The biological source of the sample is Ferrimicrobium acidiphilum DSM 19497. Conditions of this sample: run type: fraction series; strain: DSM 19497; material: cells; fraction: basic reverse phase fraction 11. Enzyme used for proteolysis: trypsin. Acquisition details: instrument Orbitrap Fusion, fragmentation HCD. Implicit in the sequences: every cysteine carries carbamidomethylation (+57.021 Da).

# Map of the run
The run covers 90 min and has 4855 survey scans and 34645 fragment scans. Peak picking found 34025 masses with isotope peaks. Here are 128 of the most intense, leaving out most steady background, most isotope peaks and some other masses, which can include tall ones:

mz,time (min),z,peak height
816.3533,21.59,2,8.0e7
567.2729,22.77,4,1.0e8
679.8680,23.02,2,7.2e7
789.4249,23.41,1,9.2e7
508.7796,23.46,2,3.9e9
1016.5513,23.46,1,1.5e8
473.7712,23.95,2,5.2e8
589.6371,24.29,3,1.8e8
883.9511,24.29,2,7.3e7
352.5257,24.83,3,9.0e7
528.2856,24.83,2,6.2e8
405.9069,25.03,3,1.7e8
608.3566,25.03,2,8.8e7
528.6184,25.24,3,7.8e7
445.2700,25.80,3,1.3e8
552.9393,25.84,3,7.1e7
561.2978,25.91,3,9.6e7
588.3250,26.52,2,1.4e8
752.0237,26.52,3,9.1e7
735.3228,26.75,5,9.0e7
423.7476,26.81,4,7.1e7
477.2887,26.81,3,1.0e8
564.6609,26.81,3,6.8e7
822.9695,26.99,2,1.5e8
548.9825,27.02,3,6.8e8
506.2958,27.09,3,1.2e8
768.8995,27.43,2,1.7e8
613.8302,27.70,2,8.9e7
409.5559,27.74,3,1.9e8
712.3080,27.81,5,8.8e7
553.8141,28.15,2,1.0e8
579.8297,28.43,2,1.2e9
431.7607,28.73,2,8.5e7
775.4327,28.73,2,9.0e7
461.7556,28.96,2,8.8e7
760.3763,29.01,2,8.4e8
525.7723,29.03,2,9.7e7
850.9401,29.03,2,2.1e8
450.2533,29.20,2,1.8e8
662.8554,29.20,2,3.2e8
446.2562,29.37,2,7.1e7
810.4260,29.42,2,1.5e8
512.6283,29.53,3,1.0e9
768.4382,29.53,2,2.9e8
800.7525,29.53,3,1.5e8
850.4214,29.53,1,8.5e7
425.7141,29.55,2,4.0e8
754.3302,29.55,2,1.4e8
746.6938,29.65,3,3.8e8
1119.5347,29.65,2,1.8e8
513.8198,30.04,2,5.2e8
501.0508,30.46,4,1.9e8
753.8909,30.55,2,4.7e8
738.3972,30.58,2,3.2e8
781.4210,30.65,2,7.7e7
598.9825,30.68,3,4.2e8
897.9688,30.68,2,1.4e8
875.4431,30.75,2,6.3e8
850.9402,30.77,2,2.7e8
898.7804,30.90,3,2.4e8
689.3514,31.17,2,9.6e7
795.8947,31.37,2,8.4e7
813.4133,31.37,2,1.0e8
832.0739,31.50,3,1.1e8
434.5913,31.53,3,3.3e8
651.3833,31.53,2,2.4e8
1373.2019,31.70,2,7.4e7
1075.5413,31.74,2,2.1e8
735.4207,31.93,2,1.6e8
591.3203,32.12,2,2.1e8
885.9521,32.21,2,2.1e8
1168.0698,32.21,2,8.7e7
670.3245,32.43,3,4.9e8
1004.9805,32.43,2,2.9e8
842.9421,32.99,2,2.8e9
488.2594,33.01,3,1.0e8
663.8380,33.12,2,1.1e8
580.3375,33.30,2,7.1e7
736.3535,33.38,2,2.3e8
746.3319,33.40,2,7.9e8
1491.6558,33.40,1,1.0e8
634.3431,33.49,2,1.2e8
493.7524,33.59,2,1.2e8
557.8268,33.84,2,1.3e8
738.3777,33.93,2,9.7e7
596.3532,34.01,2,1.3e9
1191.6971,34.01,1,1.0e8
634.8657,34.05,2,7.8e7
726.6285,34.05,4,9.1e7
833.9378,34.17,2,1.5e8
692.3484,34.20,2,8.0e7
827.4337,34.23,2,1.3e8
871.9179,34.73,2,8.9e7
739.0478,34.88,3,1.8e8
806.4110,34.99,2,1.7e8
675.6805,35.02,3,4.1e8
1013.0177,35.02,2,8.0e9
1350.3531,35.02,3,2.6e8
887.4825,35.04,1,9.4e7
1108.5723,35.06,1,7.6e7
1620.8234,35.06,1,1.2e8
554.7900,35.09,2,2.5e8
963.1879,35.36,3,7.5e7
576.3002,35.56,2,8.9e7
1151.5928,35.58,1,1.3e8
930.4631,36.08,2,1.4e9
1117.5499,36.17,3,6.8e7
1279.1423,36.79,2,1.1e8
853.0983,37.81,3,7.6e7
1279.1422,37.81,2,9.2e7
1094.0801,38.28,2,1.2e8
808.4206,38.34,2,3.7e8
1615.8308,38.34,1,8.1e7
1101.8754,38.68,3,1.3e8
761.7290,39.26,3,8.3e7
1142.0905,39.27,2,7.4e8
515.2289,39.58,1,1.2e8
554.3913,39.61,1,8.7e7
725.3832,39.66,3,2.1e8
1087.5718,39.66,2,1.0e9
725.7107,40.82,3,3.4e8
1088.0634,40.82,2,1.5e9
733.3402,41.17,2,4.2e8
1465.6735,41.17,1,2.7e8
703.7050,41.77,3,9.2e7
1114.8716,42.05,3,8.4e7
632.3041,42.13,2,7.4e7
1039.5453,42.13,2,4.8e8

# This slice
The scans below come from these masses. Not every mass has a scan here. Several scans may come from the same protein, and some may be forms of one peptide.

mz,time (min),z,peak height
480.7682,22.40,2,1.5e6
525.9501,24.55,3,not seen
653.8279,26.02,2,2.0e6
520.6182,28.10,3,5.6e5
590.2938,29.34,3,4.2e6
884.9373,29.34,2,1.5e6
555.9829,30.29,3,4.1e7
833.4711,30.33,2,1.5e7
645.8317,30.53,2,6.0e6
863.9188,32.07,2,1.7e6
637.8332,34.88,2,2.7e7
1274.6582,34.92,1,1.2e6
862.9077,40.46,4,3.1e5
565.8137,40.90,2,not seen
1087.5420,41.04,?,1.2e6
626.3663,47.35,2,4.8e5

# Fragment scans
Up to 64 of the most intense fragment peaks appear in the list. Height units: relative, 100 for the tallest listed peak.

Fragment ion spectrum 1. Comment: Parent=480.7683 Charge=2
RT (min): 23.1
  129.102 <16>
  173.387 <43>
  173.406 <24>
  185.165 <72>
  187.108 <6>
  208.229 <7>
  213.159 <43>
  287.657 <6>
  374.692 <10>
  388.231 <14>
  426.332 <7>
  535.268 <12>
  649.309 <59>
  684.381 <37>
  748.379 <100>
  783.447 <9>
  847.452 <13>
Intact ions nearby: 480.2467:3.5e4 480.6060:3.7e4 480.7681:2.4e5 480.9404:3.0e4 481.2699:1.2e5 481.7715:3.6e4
Marked peaks:
y7: 748.379
a2: 185.165
y6: 649.309
b2: 213.159
y7-CH4SO: 684.381
y4: 388.231
y8: 847.452
y5: 535.268
y7++: 374.692
y8-CH4SO: 783.447
Candidate peptides:
- IVVNM(+15.99)GVGR: 99%
Protein: Large ribosomal subunit protein uL5 (rplE, A0A0D8FXN9)

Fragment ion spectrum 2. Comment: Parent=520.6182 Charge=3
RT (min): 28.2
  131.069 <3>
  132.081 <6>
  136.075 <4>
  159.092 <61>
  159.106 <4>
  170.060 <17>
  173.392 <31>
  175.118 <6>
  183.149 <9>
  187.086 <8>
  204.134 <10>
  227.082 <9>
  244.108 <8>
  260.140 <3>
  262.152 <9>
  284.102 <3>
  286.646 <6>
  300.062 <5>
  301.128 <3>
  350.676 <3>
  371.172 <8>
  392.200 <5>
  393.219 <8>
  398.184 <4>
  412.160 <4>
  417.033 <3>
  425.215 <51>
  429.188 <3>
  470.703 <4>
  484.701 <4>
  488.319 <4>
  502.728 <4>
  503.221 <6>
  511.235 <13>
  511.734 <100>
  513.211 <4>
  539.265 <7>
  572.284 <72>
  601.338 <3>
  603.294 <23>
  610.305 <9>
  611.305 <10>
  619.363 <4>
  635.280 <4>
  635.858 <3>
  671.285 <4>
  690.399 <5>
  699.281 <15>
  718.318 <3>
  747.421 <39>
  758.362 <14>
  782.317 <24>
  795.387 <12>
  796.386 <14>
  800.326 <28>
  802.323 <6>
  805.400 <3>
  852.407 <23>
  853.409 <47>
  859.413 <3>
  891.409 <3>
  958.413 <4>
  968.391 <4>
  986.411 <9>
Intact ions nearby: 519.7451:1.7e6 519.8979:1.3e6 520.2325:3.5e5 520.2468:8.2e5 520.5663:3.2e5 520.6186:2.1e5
Marked peaks:
y7: 747.421
b5: 603.294
y1: 175.118
y6: 690.399
y4: 488.319
y5: 619.363
b6++: 350.676
Candidate peptides:
- LREGM(+15.99)PIGAMVTLR: 99%
Protein: Large ribosomal subunit protein uL5 (rplE, A0A0D8FXN9)

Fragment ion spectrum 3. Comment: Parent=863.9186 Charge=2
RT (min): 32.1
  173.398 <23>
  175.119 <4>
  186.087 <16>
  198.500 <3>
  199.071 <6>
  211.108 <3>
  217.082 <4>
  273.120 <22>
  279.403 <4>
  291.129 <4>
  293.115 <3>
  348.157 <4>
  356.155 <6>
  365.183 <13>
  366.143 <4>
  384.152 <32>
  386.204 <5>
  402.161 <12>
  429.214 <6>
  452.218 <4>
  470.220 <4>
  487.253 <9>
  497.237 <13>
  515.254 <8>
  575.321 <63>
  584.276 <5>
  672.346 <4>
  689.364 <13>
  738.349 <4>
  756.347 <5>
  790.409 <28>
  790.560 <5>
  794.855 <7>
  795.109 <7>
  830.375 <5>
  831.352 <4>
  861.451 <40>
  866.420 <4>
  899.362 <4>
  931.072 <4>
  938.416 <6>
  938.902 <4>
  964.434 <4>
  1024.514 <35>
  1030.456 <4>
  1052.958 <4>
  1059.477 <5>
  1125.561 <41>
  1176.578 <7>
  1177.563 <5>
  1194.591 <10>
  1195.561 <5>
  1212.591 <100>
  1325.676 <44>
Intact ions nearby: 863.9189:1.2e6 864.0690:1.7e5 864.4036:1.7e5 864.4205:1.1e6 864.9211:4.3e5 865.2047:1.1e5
Marked peaks:
y10: 1212.591
y4: 575.321
y11: 1325.676
y9: 1125.561
y7: 861.451
y8: 1024.514
b4-H2O: 384.152
y6: 790.409
int SGQ: 273.120
int GQ: 186.087
y5: 689.364
b5-H2O: 497.237
y2: 365.183
b4: 402.161
y10-H2O: 1194.591
a5: 487.253
b5: 515.254
b2-H2O: 199.071
int PLW(+31.99): 429.214
int SGQL: 386.204
y10-NH3: 1195.561
y2-NH3: 348.157
b2: 217.082
Candidate peptides:
- ESGQLSTYATNPLW(+31.99)K: 90%
Protein: Bacterial extracellular solute-binding protein (FEAC_15970, A0A0D8FTR0)

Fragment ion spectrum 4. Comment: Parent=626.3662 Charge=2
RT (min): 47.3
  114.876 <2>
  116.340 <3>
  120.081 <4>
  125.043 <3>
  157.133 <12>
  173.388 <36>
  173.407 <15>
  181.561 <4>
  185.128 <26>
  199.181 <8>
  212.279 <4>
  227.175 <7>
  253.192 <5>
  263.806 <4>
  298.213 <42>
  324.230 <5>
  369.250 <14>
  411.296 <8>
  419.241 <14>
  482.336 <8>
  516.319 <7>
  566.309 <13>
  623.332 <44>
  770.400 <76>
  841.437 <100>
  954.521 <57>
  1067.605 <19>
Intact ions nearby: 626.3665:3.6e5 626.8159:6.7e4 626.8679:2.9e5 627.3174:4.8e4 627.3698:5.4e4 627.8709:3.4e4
Marked peaks:
y7: 841.437
y6: 770.400
y8: 954.521
y5: 623.332
b3: 298.213
b2: 185.128
y9: 1067.605
y3: 419.241
y4: 566.309
a2: 157.133
b4: 411.296
b5: 482.336
int LL-CO: 199.181
int LL: 227.175
immonium F: 120.081
Candidate peptides:
- ALLLAFGFPFR: 99%
Protein: Large ribosomal subunit protein uL5 (rplE, A0A0D8FXN9)

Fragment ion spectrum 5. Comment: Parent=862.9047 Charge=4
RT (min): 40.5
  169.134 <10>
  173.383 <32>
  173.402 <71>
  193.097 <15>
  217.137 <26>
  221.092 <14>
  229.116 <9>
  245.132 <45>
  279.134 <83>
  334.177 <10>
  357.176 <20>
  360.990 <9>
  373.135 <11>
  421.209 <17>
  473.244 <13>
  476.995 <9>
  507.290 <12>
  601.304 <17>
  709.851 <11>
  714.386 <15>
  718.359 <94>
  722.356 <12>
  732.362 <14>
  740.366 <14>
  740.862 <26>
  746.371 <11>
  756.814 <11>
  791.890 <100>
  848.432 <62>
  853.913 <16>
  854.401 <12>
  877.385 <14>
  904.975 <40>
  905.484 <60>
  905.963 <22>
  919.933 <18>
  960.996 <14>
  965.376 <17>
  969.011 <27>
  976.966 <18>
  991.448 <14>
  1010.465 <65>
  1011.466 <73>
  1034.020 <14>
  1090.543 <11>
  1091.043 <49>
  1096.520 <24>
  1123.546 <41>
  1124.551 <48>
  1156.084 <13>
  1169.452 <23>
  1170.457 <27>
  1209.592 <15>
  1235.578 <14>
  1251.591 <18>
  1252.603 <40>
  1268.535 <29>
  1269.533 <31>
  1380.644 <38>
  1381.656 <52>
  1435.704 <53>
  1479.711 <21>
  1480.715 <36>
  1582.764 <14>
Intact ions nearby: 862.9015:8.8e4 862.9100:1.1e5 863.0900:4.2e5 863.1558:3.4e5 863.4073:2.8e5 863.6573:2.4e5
Marked peaks:
y13++: 791.890
y12++: 718.359
y14++: 848.432
y15++ M+1: 905.484
y12: 1435.704
y18++: 1091.043
y15++: 904.975
b12 M+1: 1269.533
b12: 1268.535
b11 M+1: 1170.457
y9: 1096.520
b11: 1169.452
b9: 965.376
y10: 1209.592
y16-NH3++: 960.996
y17++: 1034.020
y13: 1582.764
b16++: 877.385
int NEQ(+0.98): 373.135
y12-NH3++: 709.851
Candidate peptides:
- SFDGHGNYSFGVNEQ(+0.98)LIFPEIDYDKIDATR: 50%
- SFDGHGNYSFGVN(+0.98)EQLIFPEIDYDKIDATR: 30%
- another sequence or form: 20%
Protein: Large ribosomal subunit protein uL5 (rplE, A0A0D8FXN9), if the peptide is right

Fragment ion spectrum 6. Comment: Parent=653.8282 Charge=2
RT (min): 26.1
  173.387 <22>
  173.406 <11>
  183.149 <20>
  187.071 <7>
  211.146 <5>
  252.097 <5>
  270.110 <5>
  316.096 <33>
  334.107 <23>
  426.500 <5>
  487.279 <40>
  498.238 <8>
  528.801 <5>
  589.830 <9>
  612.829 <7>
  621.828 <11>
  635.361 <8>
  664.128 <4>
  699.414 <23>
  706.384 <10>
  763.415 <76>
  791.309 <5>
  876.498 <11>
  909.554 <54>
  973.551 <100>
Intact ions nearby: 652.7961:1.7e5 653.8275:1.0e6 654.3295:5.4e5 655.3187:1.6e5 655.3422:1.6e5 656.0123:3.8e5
Marked peaks:
y9: 973.551
y7: 763.415
y9-CH4SO: 909.554
y9++: 487.279
b3-H2O: 316.096
y7-CH4SO: 699.414
b3: 334.107
int PI-CO: 183.149
y8: 876.498
precursor-CH4SO++: 621.828
y5: 635.361
b2: 187.071
int PI: 211.146
b3-CH4SO: 270.110
Candidate peptides:
- EGM(+15.99)PIGAM(+15.99)VTLR: 99%
Protein: Large ribosomal subunit protein uL5 (rplE, A0A0D8FXN9)

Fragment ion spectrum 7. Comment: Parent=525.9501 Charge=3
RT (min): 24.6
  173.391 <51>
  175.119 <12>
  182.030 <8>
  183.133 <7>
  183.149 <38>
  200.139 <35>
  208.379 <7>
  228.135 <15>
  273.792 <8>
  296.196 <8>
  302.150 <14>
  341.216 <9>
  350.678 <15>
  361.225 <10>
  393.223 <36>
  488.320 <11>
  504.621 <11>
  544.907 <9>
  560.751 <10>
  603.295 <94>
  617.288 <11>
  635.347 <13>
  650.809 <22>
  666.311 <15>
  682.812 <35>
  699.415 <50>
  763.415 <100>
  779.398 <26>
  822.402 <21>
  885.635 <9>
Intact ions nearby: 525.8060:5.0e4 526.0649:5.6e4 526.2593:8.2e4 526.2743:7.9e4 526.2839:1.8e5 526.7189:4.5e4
Against scan 2, the neutral mass is about 16.00 Da heavier. The peaks in common include scan 2's b5, b6++, y1 and y4. Moved by the same mass: that scan's y7 to 763.415.
Marked peaks:
y7: 763.415
b5: 603.295
y7-CH4SO: 699.415
b6++: 350.678
b5++: 302.150
y1: 175.119
y4: 488.320
precursor-CH4SO+++: 504.621
Candidate peptides:
- LREGM(+15.99)PIGAM(+15.99)VTLR: 90%
Protein: Large ribosomal subunit protein uL5 (rplE, A0A0D8FXN9)

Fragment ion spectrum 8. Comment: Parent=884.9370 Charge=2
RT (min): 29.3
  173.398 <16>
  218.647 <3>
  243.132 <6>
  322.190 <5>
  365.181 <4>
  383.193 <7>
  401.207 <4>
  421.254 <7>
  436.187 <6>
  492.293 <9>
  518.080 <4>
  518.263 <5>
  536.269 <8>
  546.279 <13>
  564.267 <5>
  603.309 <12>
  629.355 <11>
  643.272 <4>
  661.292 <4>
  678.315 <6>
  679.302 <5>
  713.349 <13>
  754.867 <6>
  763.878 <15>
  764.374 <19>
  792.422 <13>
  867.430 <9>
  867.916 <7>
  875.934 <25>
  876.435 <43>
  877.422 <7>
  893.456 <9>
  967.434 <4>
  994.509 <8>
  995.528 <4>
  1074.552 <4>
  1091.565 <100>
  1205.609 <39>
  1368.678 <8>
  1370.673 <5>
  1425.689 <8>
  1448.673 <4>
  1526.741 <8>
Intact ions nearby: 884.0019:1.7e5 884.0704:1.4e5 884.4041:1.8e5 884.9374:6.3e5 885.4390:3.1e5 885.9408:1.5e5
Marked peaks:
y9: 1091.565
precursor-NH3++: 876.435
y10: 1205.609
precursor-H2O++: 875.934
y13++ M+1: 764.374
y13++: 763.878
y6: 792.422
y9++: 546.279
y12++: 713.349
y10++: 603.309
y5: 629.355
y4: 492.293
y7: 893.456
y12: 1425.689
a5: 536.269
y8: 994.509
y11: 1368.678
y13: 1526.741
b4-H2O: 383.193
y3: 421.254
b6: 678.315
y13-H2O++: 754.867
b2: 243.132
b5: 564.267
y2: 322.190
y9-NH3: 1074.552
b4: 401.207
b6-NH3: 661.292
Candidate peptides:
- ELTGYNPTTYHAVFR: 99%
Protein: Bacterial extracellular solute-binding protein (FEAC_15970, A0A0D8FTR0)

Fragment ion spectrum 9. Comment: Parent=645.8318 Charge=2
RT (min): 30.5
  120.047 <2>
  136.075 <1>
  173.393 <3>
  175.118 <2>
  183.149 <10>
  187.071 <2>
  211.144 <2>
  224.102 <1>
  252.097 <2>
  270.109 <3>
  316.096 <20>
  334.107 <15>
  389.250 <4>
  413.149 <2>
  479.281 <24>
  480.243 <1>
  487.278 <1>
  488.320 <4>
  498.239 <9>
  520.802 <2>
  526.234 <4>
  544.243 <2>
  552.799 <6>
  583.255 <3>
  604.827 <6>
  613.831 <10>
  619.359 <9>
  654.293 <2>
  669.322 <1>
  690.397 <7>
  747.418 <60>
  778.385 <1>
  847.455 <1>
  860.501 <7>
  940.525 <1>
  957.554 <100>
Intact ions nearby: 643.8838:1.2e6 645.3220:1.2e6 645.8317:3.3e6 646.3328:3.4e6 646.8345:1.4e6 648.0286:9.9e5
Compared with scan 6, the neutral mass is about 15.99 Da lighter. Recurring here: that scan's b2 and b3. Shifted by that mass, divided by the ion's charge: scan 6's y5 to 619.359, y7 to 747.418, y8 to 860.501, y9 to 957.554, y9++ to 479.281.
Marked peaks:
y9: 957.554
y7: 747.418
y9++: 479.281
b3-H2O: 316.096
b3: 334.107
precursor-CH4SO++: 613.831
int PI-CO: 183.149
y5: 619.359
y8: 860.501
y6: 690.397
y10++: 552.799
y3: 389.250
y4: 488.320
b5-H2O: 526.234
b3-CH4SO: 270.109
b6-H2O: 583.255
b5: 544.243
int PI: 211.144
y10-CH4SO++: 520.802
b4-H2O: 413.149
b2: 187.071
y1: 175.118
b7-H2O: 654.293
b5-CH4SO: 480.243
y9-NH3: 940.525
Candidate peptides:
- EGM(+15.99)PIGAMVTLR: 99%
Protein: Large ribosomal subunit protein uL5 (rplE, A0A0D8FXN9)

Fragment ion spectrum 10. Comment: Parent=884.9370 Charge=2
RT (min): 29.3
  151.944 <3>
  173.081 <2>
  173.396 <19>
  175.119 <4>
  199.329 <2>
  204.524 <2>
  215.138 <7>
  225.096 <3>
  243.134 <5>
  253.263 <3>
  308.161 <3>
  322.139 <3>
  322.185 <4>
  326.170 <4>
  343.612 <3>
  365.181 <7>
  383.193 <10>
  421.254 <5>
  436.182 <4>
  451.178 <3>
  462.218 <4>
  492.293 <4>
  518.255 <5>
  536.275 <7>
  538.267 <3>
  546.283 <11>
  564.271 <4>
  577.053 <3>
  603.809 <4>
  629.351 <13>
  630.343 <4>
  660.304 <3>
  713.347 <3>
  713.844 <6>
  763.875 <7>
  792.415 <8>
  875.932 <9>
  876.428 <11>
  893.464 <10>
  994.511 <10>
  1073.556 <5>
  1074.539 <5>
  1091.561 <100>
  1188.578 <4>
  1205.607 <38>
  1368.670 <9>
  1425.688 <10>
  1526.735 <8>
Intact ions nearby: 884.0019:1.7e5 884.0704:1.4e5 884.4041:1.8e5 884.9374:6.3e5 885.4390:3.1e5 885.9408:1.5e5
The same precursor as scan 8 and at about the same time. The peaks in common include scan 8's y9, y9++, y10, y11, y12, y12++, y13 and y13++.
Marked peaks:
y9: 1091.561
y10: 1205.607
y5: 629.351
y9++: 546.283
precursor-NH3++: 876.428
y7: 893.464
y12: 1425.688
b4-H2O: 383.193
y8: 994.511
precursor-H2O++: 875.932
y11: 1368.670
y13: 1526.735
y6: 792.415
a5: 536.275
y13++: 763.875
a2: 215.138
y9-H2O: 1073.556
b2: 243.134
y3: 421.254
y9-NH3: 1074.539
y4: 492.293
b5: 564.271
y2: 322.185
y1: 175.119
b3-H2O: 326.170
y10-NH3: 1188.578
int TGYN: 436.182
y12++: 713.347
b6-H2O: 660.304
int TGY: 322.139
Candidate peptides:
- ELTGYNPTTYHAVFR: 99%
Protein: Bacterial extracellular solute-binding protein (FEAC_15970, A0A0D8FTR0)

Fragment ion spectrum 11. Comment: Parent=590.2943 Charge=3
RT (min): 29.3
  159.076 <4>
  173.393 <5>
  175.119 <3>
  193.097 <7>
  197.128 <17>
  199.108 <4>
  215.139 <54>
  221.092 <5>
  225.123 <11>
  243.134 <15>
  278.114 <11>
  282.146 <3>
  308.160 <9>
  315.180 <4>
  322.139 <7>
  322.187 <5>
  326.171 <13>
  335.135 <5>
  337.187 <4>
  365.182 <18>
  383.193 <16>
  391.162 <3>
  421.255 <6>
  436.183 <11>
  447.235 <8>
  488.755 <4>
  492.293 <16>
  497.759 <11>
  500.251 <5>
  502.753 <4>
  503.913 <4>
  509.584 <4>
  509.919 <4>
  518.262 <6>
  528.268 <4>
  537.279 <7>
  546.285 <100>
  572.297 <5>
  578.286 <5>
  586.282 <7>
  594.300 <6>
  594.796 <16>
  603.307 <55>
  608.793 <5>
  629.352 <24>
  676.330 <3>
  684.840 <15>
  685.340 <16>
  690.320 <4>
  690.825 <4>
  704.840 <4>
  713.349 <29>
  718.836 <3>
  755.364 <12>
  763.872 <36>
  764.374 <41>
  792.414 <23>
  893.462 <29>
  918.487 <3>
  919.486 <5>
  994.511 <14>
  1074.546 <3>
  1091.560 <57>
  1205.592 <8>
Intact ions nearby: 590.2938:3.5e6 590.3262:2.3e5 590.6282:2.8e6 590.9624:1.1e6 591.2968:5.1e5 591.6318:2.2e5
The same neutral mass as scan 8, at another charge and at about the same time. The peaks in common include that scan's y6, y7, y8, y9, y9++, y10++, y12++ and y13++.
Marked peaks:
y9++: 546.285
y9: 1091.560
y10++: 603.307
a2: 215.139
y13++ M+1: 764.374
y13++: 763.872
y7: 893.462
y12++: 713.349
y5: 629.352
y6: 792.414
y11++ M+1: 685.340
y10-NH3++: 594.796
y4: 492.293
b4-H2O: 383.193
y11++: 684.840
b2: 243.134
y8: 994.511
b3-H2O: 326.171
y13-NH3++: 755.364
int TGYN: 436.183
b2-H2O: 225.123
y8++: 497.759
int YN: 278.114
y7++: 447.235
y9-H2O++: 537.279
int TGY: 322.139
int GY-CO: 193.097
y10-H2O++: 594.300
y3: 421.255
y2: 322.187
int GY: 221.092
int GYN: 335.135
int TG: 159.076
y13+++ M+1: 509.919
y5++: 315.180
y13+++: 509.584
y8-H2O++: 488.755
int PT: 199.108
y12-NH3++: 704.840
y1: 175.119
y11-NH3++: 676.330
y9-NH3: 1074.546
Candidate peptides:
- ELTGYNPTTYHAVFR: 99%
Protein: Bacterial extracellular solute-binding protein (FEAC_15970, A0A0D8FTR0)

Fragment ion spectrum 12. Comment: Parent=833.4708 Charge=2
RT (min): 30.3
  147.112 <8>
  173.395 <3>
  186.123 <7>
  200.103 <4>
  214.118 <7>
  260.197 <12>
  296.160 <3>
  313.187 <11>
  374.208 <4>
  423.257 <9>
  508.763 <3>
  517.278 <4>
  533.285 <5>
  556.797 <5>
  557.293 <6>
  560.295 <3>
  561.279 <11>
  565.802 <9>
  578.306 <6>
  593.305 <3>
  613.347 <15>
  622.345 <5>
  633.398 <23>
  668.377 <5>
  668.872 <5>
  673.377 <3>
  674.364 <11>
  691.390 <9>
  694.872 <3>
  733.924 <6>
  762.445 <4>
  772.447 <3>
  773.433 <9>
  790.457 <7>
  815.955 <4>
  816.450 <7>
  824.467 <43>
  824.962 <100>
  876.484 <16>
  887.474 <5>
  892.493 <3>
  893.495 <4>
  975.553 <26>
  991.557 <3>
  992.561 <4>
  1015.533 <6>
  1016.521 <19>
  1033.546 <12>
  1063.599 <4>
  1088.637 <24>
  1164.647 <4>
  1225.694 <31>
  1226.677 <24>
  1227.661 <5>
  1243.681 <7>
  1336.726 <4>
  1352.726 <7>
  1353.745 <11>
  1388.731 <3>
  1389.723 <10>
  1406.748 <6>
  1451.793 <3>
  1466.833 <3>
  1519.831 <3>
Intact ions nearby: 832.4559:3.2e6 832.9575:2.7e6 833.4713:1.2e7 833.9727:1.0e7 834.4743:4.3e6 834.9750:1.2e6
Marked peaks:
precursor-NH3++: 824.962
precursor-H2O++: 824.467
y10: 1225.694
y8: 975.553
y9: 1088.637
y5: 633.398
b9-NH3: 1016.521
y7: 876.484
y10++: 613.347
y2: 260.197
b9: 1033.546
b5-NH3: 561.279
b3: 313.187
y11: 1353.745
b6-NH3: 674.364
b12-NH3: 1389.723
y3: 423.257
b10++: 565.802
b7-NH3: 773.433
b6: 691.390
y1: 147.112
b11: 1243.681
b7: 790.457
int VN: 214.118
int VN-CO: 186.123
b10-NH3++: 557.293
b5: 578.306
b12: 1406.748
b9-H2O: 1015.533
y12++: 733.924
b8-NH3: 887.474
y11-NH3++: 668.872
b11++: 622.345
b10-H2O++: 556.797
y11-H2O++: 668.377
b2: 200.103
y6: 762.445
y11-NH3: 1336.726
b9++: 517.278
int PLY: 374.208
b5-H2O: 560.295
b12-H2O++: 694.872
b6-H2O: 673.377
b13: 1519.831
y12: 1466.833
b12-H2O: 1388.731
b7-H2O: 772.447
b9-NH3++: 508.763
b3-NH3: 296.160
Candidate peptides:
- QALQHLVNEPLYLK: 99%
Protein: Bacterial extracellular solute-binding protein (FEAC_15970, A0A0D8FTR0)

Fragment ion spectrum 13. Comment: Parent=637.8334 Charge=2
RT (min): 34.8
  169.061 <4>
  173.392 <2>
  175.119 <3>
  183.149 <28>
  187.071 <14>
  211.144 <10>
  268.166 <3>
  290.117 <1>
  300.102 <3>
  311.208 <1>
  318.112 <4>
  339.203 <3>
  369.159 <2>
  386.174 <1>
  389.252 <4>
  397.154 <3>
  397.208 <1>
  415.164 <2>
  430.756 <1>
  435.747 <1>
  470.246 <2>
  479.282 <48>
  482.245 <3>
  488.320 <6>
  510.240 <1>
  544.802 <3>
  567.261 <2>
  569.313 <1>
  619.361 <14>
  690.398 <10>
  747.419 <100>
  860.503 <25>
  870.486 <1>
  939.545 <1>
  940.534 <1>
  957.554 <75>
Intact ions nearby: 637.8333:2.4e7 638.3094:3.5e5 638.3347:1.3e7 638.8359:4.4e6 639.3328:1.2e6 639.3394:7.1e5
Against scan 9, this peptide measures about 16.00 Da lighter. Shared peaks include scan 9's y3, y4, y5, y6, y7, y8, y9 and y9++. Moved by the same mass, divided by the ion's charge: that scan's b3 to 318.112, y10++ to 544.802.
Marked peaks:
y7: 747.419
y9: 957.554
y9++: 479.282
int PI-CO: 183.149
y8: 860.503
b2: 187.071
y5: 619.361
y6: 690.398
int PI: 211.144
y4: 488.320
y3: 389.252
b2-H2O: 169.061
b3: 318.112
y10++: 544.802
int PIGA: 339.203
b3-H2O: 300.102
y1: 175.119
int PIG: 268.166
b4-H2O: 397.154
b4: 415.164
int PIGAM: 470.246
b6-H2O: 567.261
y9-NH3: 940.534
b5-H2O: 510.240
a3: 290.117
int PIGAMV: 569.313
y9-H2O: 939.545
y8++: 430.756
Candidate peptides:
- EGMPIGAMVTLR: 99%
Protein: Large ribosomal subunit protein uL5 (rplE, A0A0D8FXN9)

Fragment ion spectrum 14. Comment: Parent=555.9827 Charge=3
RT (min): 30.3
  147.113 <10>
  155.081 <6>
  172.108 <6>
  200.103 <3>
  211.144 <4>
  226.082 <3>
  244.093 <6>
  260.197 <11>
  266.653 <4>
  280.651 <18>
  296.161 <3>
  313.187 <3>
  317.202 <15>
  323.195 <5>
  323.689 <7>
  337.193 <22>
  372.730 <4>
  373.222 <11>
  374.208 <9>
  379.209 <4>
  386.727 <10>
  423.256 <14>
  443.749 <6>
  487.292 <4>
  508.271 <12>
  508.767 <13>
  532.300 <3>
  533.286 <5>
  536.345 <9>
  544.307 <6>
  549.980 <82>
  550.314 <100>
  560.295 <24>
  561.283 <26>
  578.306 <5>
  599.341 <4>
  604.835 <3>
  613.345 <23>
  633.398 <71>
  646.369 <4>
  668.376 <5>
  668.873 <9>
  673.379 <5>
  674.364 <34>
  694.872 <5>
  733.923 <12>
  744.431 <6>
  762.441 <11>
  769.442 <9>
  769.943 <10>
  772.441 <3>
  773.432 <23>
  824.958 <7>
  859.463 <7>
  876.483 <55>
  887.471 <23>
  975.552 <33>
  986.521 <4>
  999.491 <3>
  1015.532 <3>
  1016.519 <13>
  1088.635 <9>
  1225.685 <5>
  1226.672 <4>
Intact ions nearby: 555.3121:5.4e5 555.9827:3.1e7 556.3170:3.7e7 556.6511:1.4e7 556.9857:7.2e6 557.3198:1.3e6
Same neutral mass as scan 12, in a different charge state and at about the same time. Shared peaks include that scan's y5, y6, y7, y8, y9, y10, y10++ and y12++.
Marked peaks:
a5: 550.314
precursor-H2O+++: 549.980
y5: 633.398
y7: 876.483
b6-NH3: 674.364
y8: 975.552
b5-NH3: 561.283
b5-H2O: 560.295
y10++: 613.345
b7-NH3: 773.432
b8-NH3: 887.471
b6-H2O++: 337.193
b5-H2O++: 280.651
y5++: 317.202
y3: 423.256
b9-NH3++: 508.767
b9-NH3: 1016.519
y12++: 733.923
b9-H2O++: 508.271
y6: 762.441
y2: 260.197
y1: 147.113
b7-H2O++: 386.727
y13++ M+1: 769.943
int PLY: 374.208
y4: 536.345
y13++: 769.442
y9: 1088.635
y11-NH3++: 668.873
y7-NH3: 859.463
y6-H2O: 744.431
b8-H2O++: 443.749
int NE: 244.093
a2: 172.108
b5: 578.306
b6-H2O: 673.379
y11-H2O++: 668.376
b12-H2O++: 694.872
y10: 1225.685
int LQH: 379.209
int PLYL: 487.292
int PL: 211.144
int NE-H2O: 226.082
b7-H2O: 772.441
b2: 200.103
b3: 313.187
b3-NH3: 296.161
b9-H2O: 1015.532
y10-NH3++: 604.835
Candidate peptides:
- QALQHLVNEPLYLK: 99%
Protein: Bacterial extracellular solute-binding protein (FEAC_15970, A0A0D8FTR0)

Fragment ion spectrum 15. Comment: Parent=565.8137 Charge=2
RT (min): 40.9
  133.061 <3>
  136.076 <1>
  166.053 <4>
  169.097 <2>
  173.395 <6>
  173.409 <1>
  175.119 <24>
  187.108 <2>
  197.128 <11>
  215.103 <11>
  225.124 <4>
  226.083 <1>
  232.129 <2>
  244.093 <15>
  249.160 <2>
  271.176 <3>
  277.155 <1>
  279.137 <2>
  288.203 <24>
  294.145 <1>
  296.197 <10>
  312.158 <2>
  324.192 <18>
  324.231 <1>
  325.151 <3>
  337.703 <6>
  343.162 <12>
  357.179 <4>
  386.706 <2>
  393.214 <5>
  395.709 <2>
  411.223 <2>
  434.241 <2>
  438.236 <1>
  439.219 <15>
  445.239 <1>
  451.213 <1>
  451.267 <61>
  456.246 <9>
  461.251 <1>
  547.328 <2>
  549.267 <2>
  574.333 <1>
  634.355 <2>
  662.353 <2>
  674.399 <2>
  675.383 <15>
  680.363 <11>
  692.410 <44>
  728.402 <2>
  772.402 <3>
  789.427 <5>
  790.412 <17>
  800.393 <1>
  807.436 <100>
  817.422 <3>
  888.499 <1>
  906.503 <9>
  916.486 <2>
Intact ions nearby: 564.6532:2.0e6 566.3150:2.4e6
Marked peaks:
y6: 807.436
y3: 451.267
y5: 692.410
y2: 288.203
y1: 175.119
b3: 324.192
y6-NH3: 790.412
y5-NH3: 675.383
b4: 439.219
int DQ: 244.093
int VDQ: 343.162
int VD: 215.103
a2: 197.128
b6: 680.363
a3: 296.197
int LVDQ: 456.246
y7: 906.503
y6-H2O: 789.427
b2: 225.124
int DQL: 357.179
y2-NH3: 271.176
b5-H2O: 549.267
int VD-CO: 187.108
y3-NH3: 434.241
y4-NH3: 547.328
b6-H2O: 662.353
a4: 411.223
y6-NH3++: 395.709
int LY-CO: 249.160
int LY: 277.155
immonium Y: 136.076
y7-H2O: 888.499
y7-NH3++: 445.239
Candidate peptides:
- (-17.03)-QLVDQLYLR: 99%
Protein: Bacterial extracellular solute-binding protein (FEAC_15970, A0A0D8FTR0)

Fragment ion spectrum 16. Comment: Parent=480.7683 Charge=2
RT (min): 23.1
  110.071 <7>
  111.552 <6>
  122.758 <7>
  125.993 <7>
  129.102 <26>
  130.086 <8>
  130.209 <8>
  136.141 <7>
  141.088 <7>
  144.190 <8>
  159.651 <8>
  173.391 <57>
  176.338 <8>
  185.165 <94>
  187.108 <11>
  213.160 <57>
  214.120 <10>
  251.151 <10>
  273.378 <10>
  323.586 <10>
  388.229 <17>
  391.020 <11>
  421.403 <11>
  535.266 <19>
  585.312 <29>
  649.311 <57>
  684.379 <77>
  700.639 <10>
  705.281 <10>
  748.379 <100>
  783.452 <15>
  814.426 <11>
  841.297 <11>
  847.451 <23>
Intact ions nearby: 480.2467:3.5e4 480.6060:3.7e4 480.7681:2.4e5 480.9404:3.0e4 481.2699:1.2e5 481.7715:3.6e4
The same precursor as scan 1 and at about the same time. Shared peaks include that scan's b2, y4, y5, y6, y7 and y8.
Marked peaks:
y7: 748.379
a2: 185.165
y7-CH4SO: 684.379
y6: 649.311
b2: 213.160
y6-CH4SO: 585.312
y8: 847.451
y5: 535.266
y4: 388.229
y8-CH4SO: 783.452
int VN: 214.120
Candidate peptides:
- IVVNM(+15.99)GVGR: 99%
Protein: Large ribosomal subunit protein uL5 (rplE, A0A0D8FXN9)

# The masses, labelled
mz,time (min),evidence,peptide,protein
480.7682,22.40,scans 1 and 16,IVVNM(+15.99)GVGR,rplE
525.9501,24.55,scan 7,LREGM(+15.99)PIGAM(+15.99)VTLR,rplE
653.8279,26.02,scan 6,EGM(+15.99)PIGAM(+15.99)VTLR,rplE
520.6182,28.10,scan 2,LREGM(+15.99)PIGAMVTLR,rplE
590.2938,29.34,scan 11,ELTGYNPTTYHAVFR,Bacterial extracellular solute-binding protein (A0A0D8FTR0)
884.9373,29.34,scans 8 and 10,ELTGYNPTTYHAVFR,Bacterial extracellular solute-binding protein (A0A0D8FTR0)
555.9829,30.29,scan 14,QALQHLVNEPLYLK,Bacterial extracellular solute-binding protein (A0A0D8FTR0)
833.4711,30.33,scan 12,QALQHLVNEPLYLK,Bacterial extracellular solute-binding protein (A0A0D8FTR0)
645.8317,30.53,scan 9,EGM(+15.99)PIGAMVTLR,rplE
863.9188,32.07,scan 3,ESGQLSTYATNPLW(+31.99)K,Bacterial extracellular solute-binding protein (A0A0D8FTR0)
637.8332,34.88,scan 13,EGMPIGAMVTLR,rplE
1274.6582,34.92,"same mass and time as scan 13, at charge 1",EGMPIGAMVTLR,rplE
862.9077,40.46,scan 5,SFDGHGNYSFGVNEQ(+0.98)LIFPEIDYDKIDATR (uncertain),"rplE, if the peptide is right"
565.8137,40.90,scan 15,(-17.03)-QLVDQLYLR,Bacterial extracellular solute-binding protein (A0A0D8FTR0)
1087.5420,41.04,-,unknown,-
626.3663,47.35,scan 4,ALLLAFGFPFR,rplE

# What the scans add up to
- Scans 1, 2, 4, 6, 7, 9, 13 and 16: 4 peptides of Large ribosomal subunit protein uL5 (rplE, A0A0D8FXN9). These scans cover residues 41-49, 86-99 and 175-185 of its 189 residues. Scan 5 may belong here too.
- Scans 3, 8, 10, 11, 12, 14 and 15: 4 peptides of Bacterial extracellular solute-binding protein (FEAC_15970, A0A0D8FTR0). These scans cover residues 261-275, 282-296 and 376-398 of its 637 residues.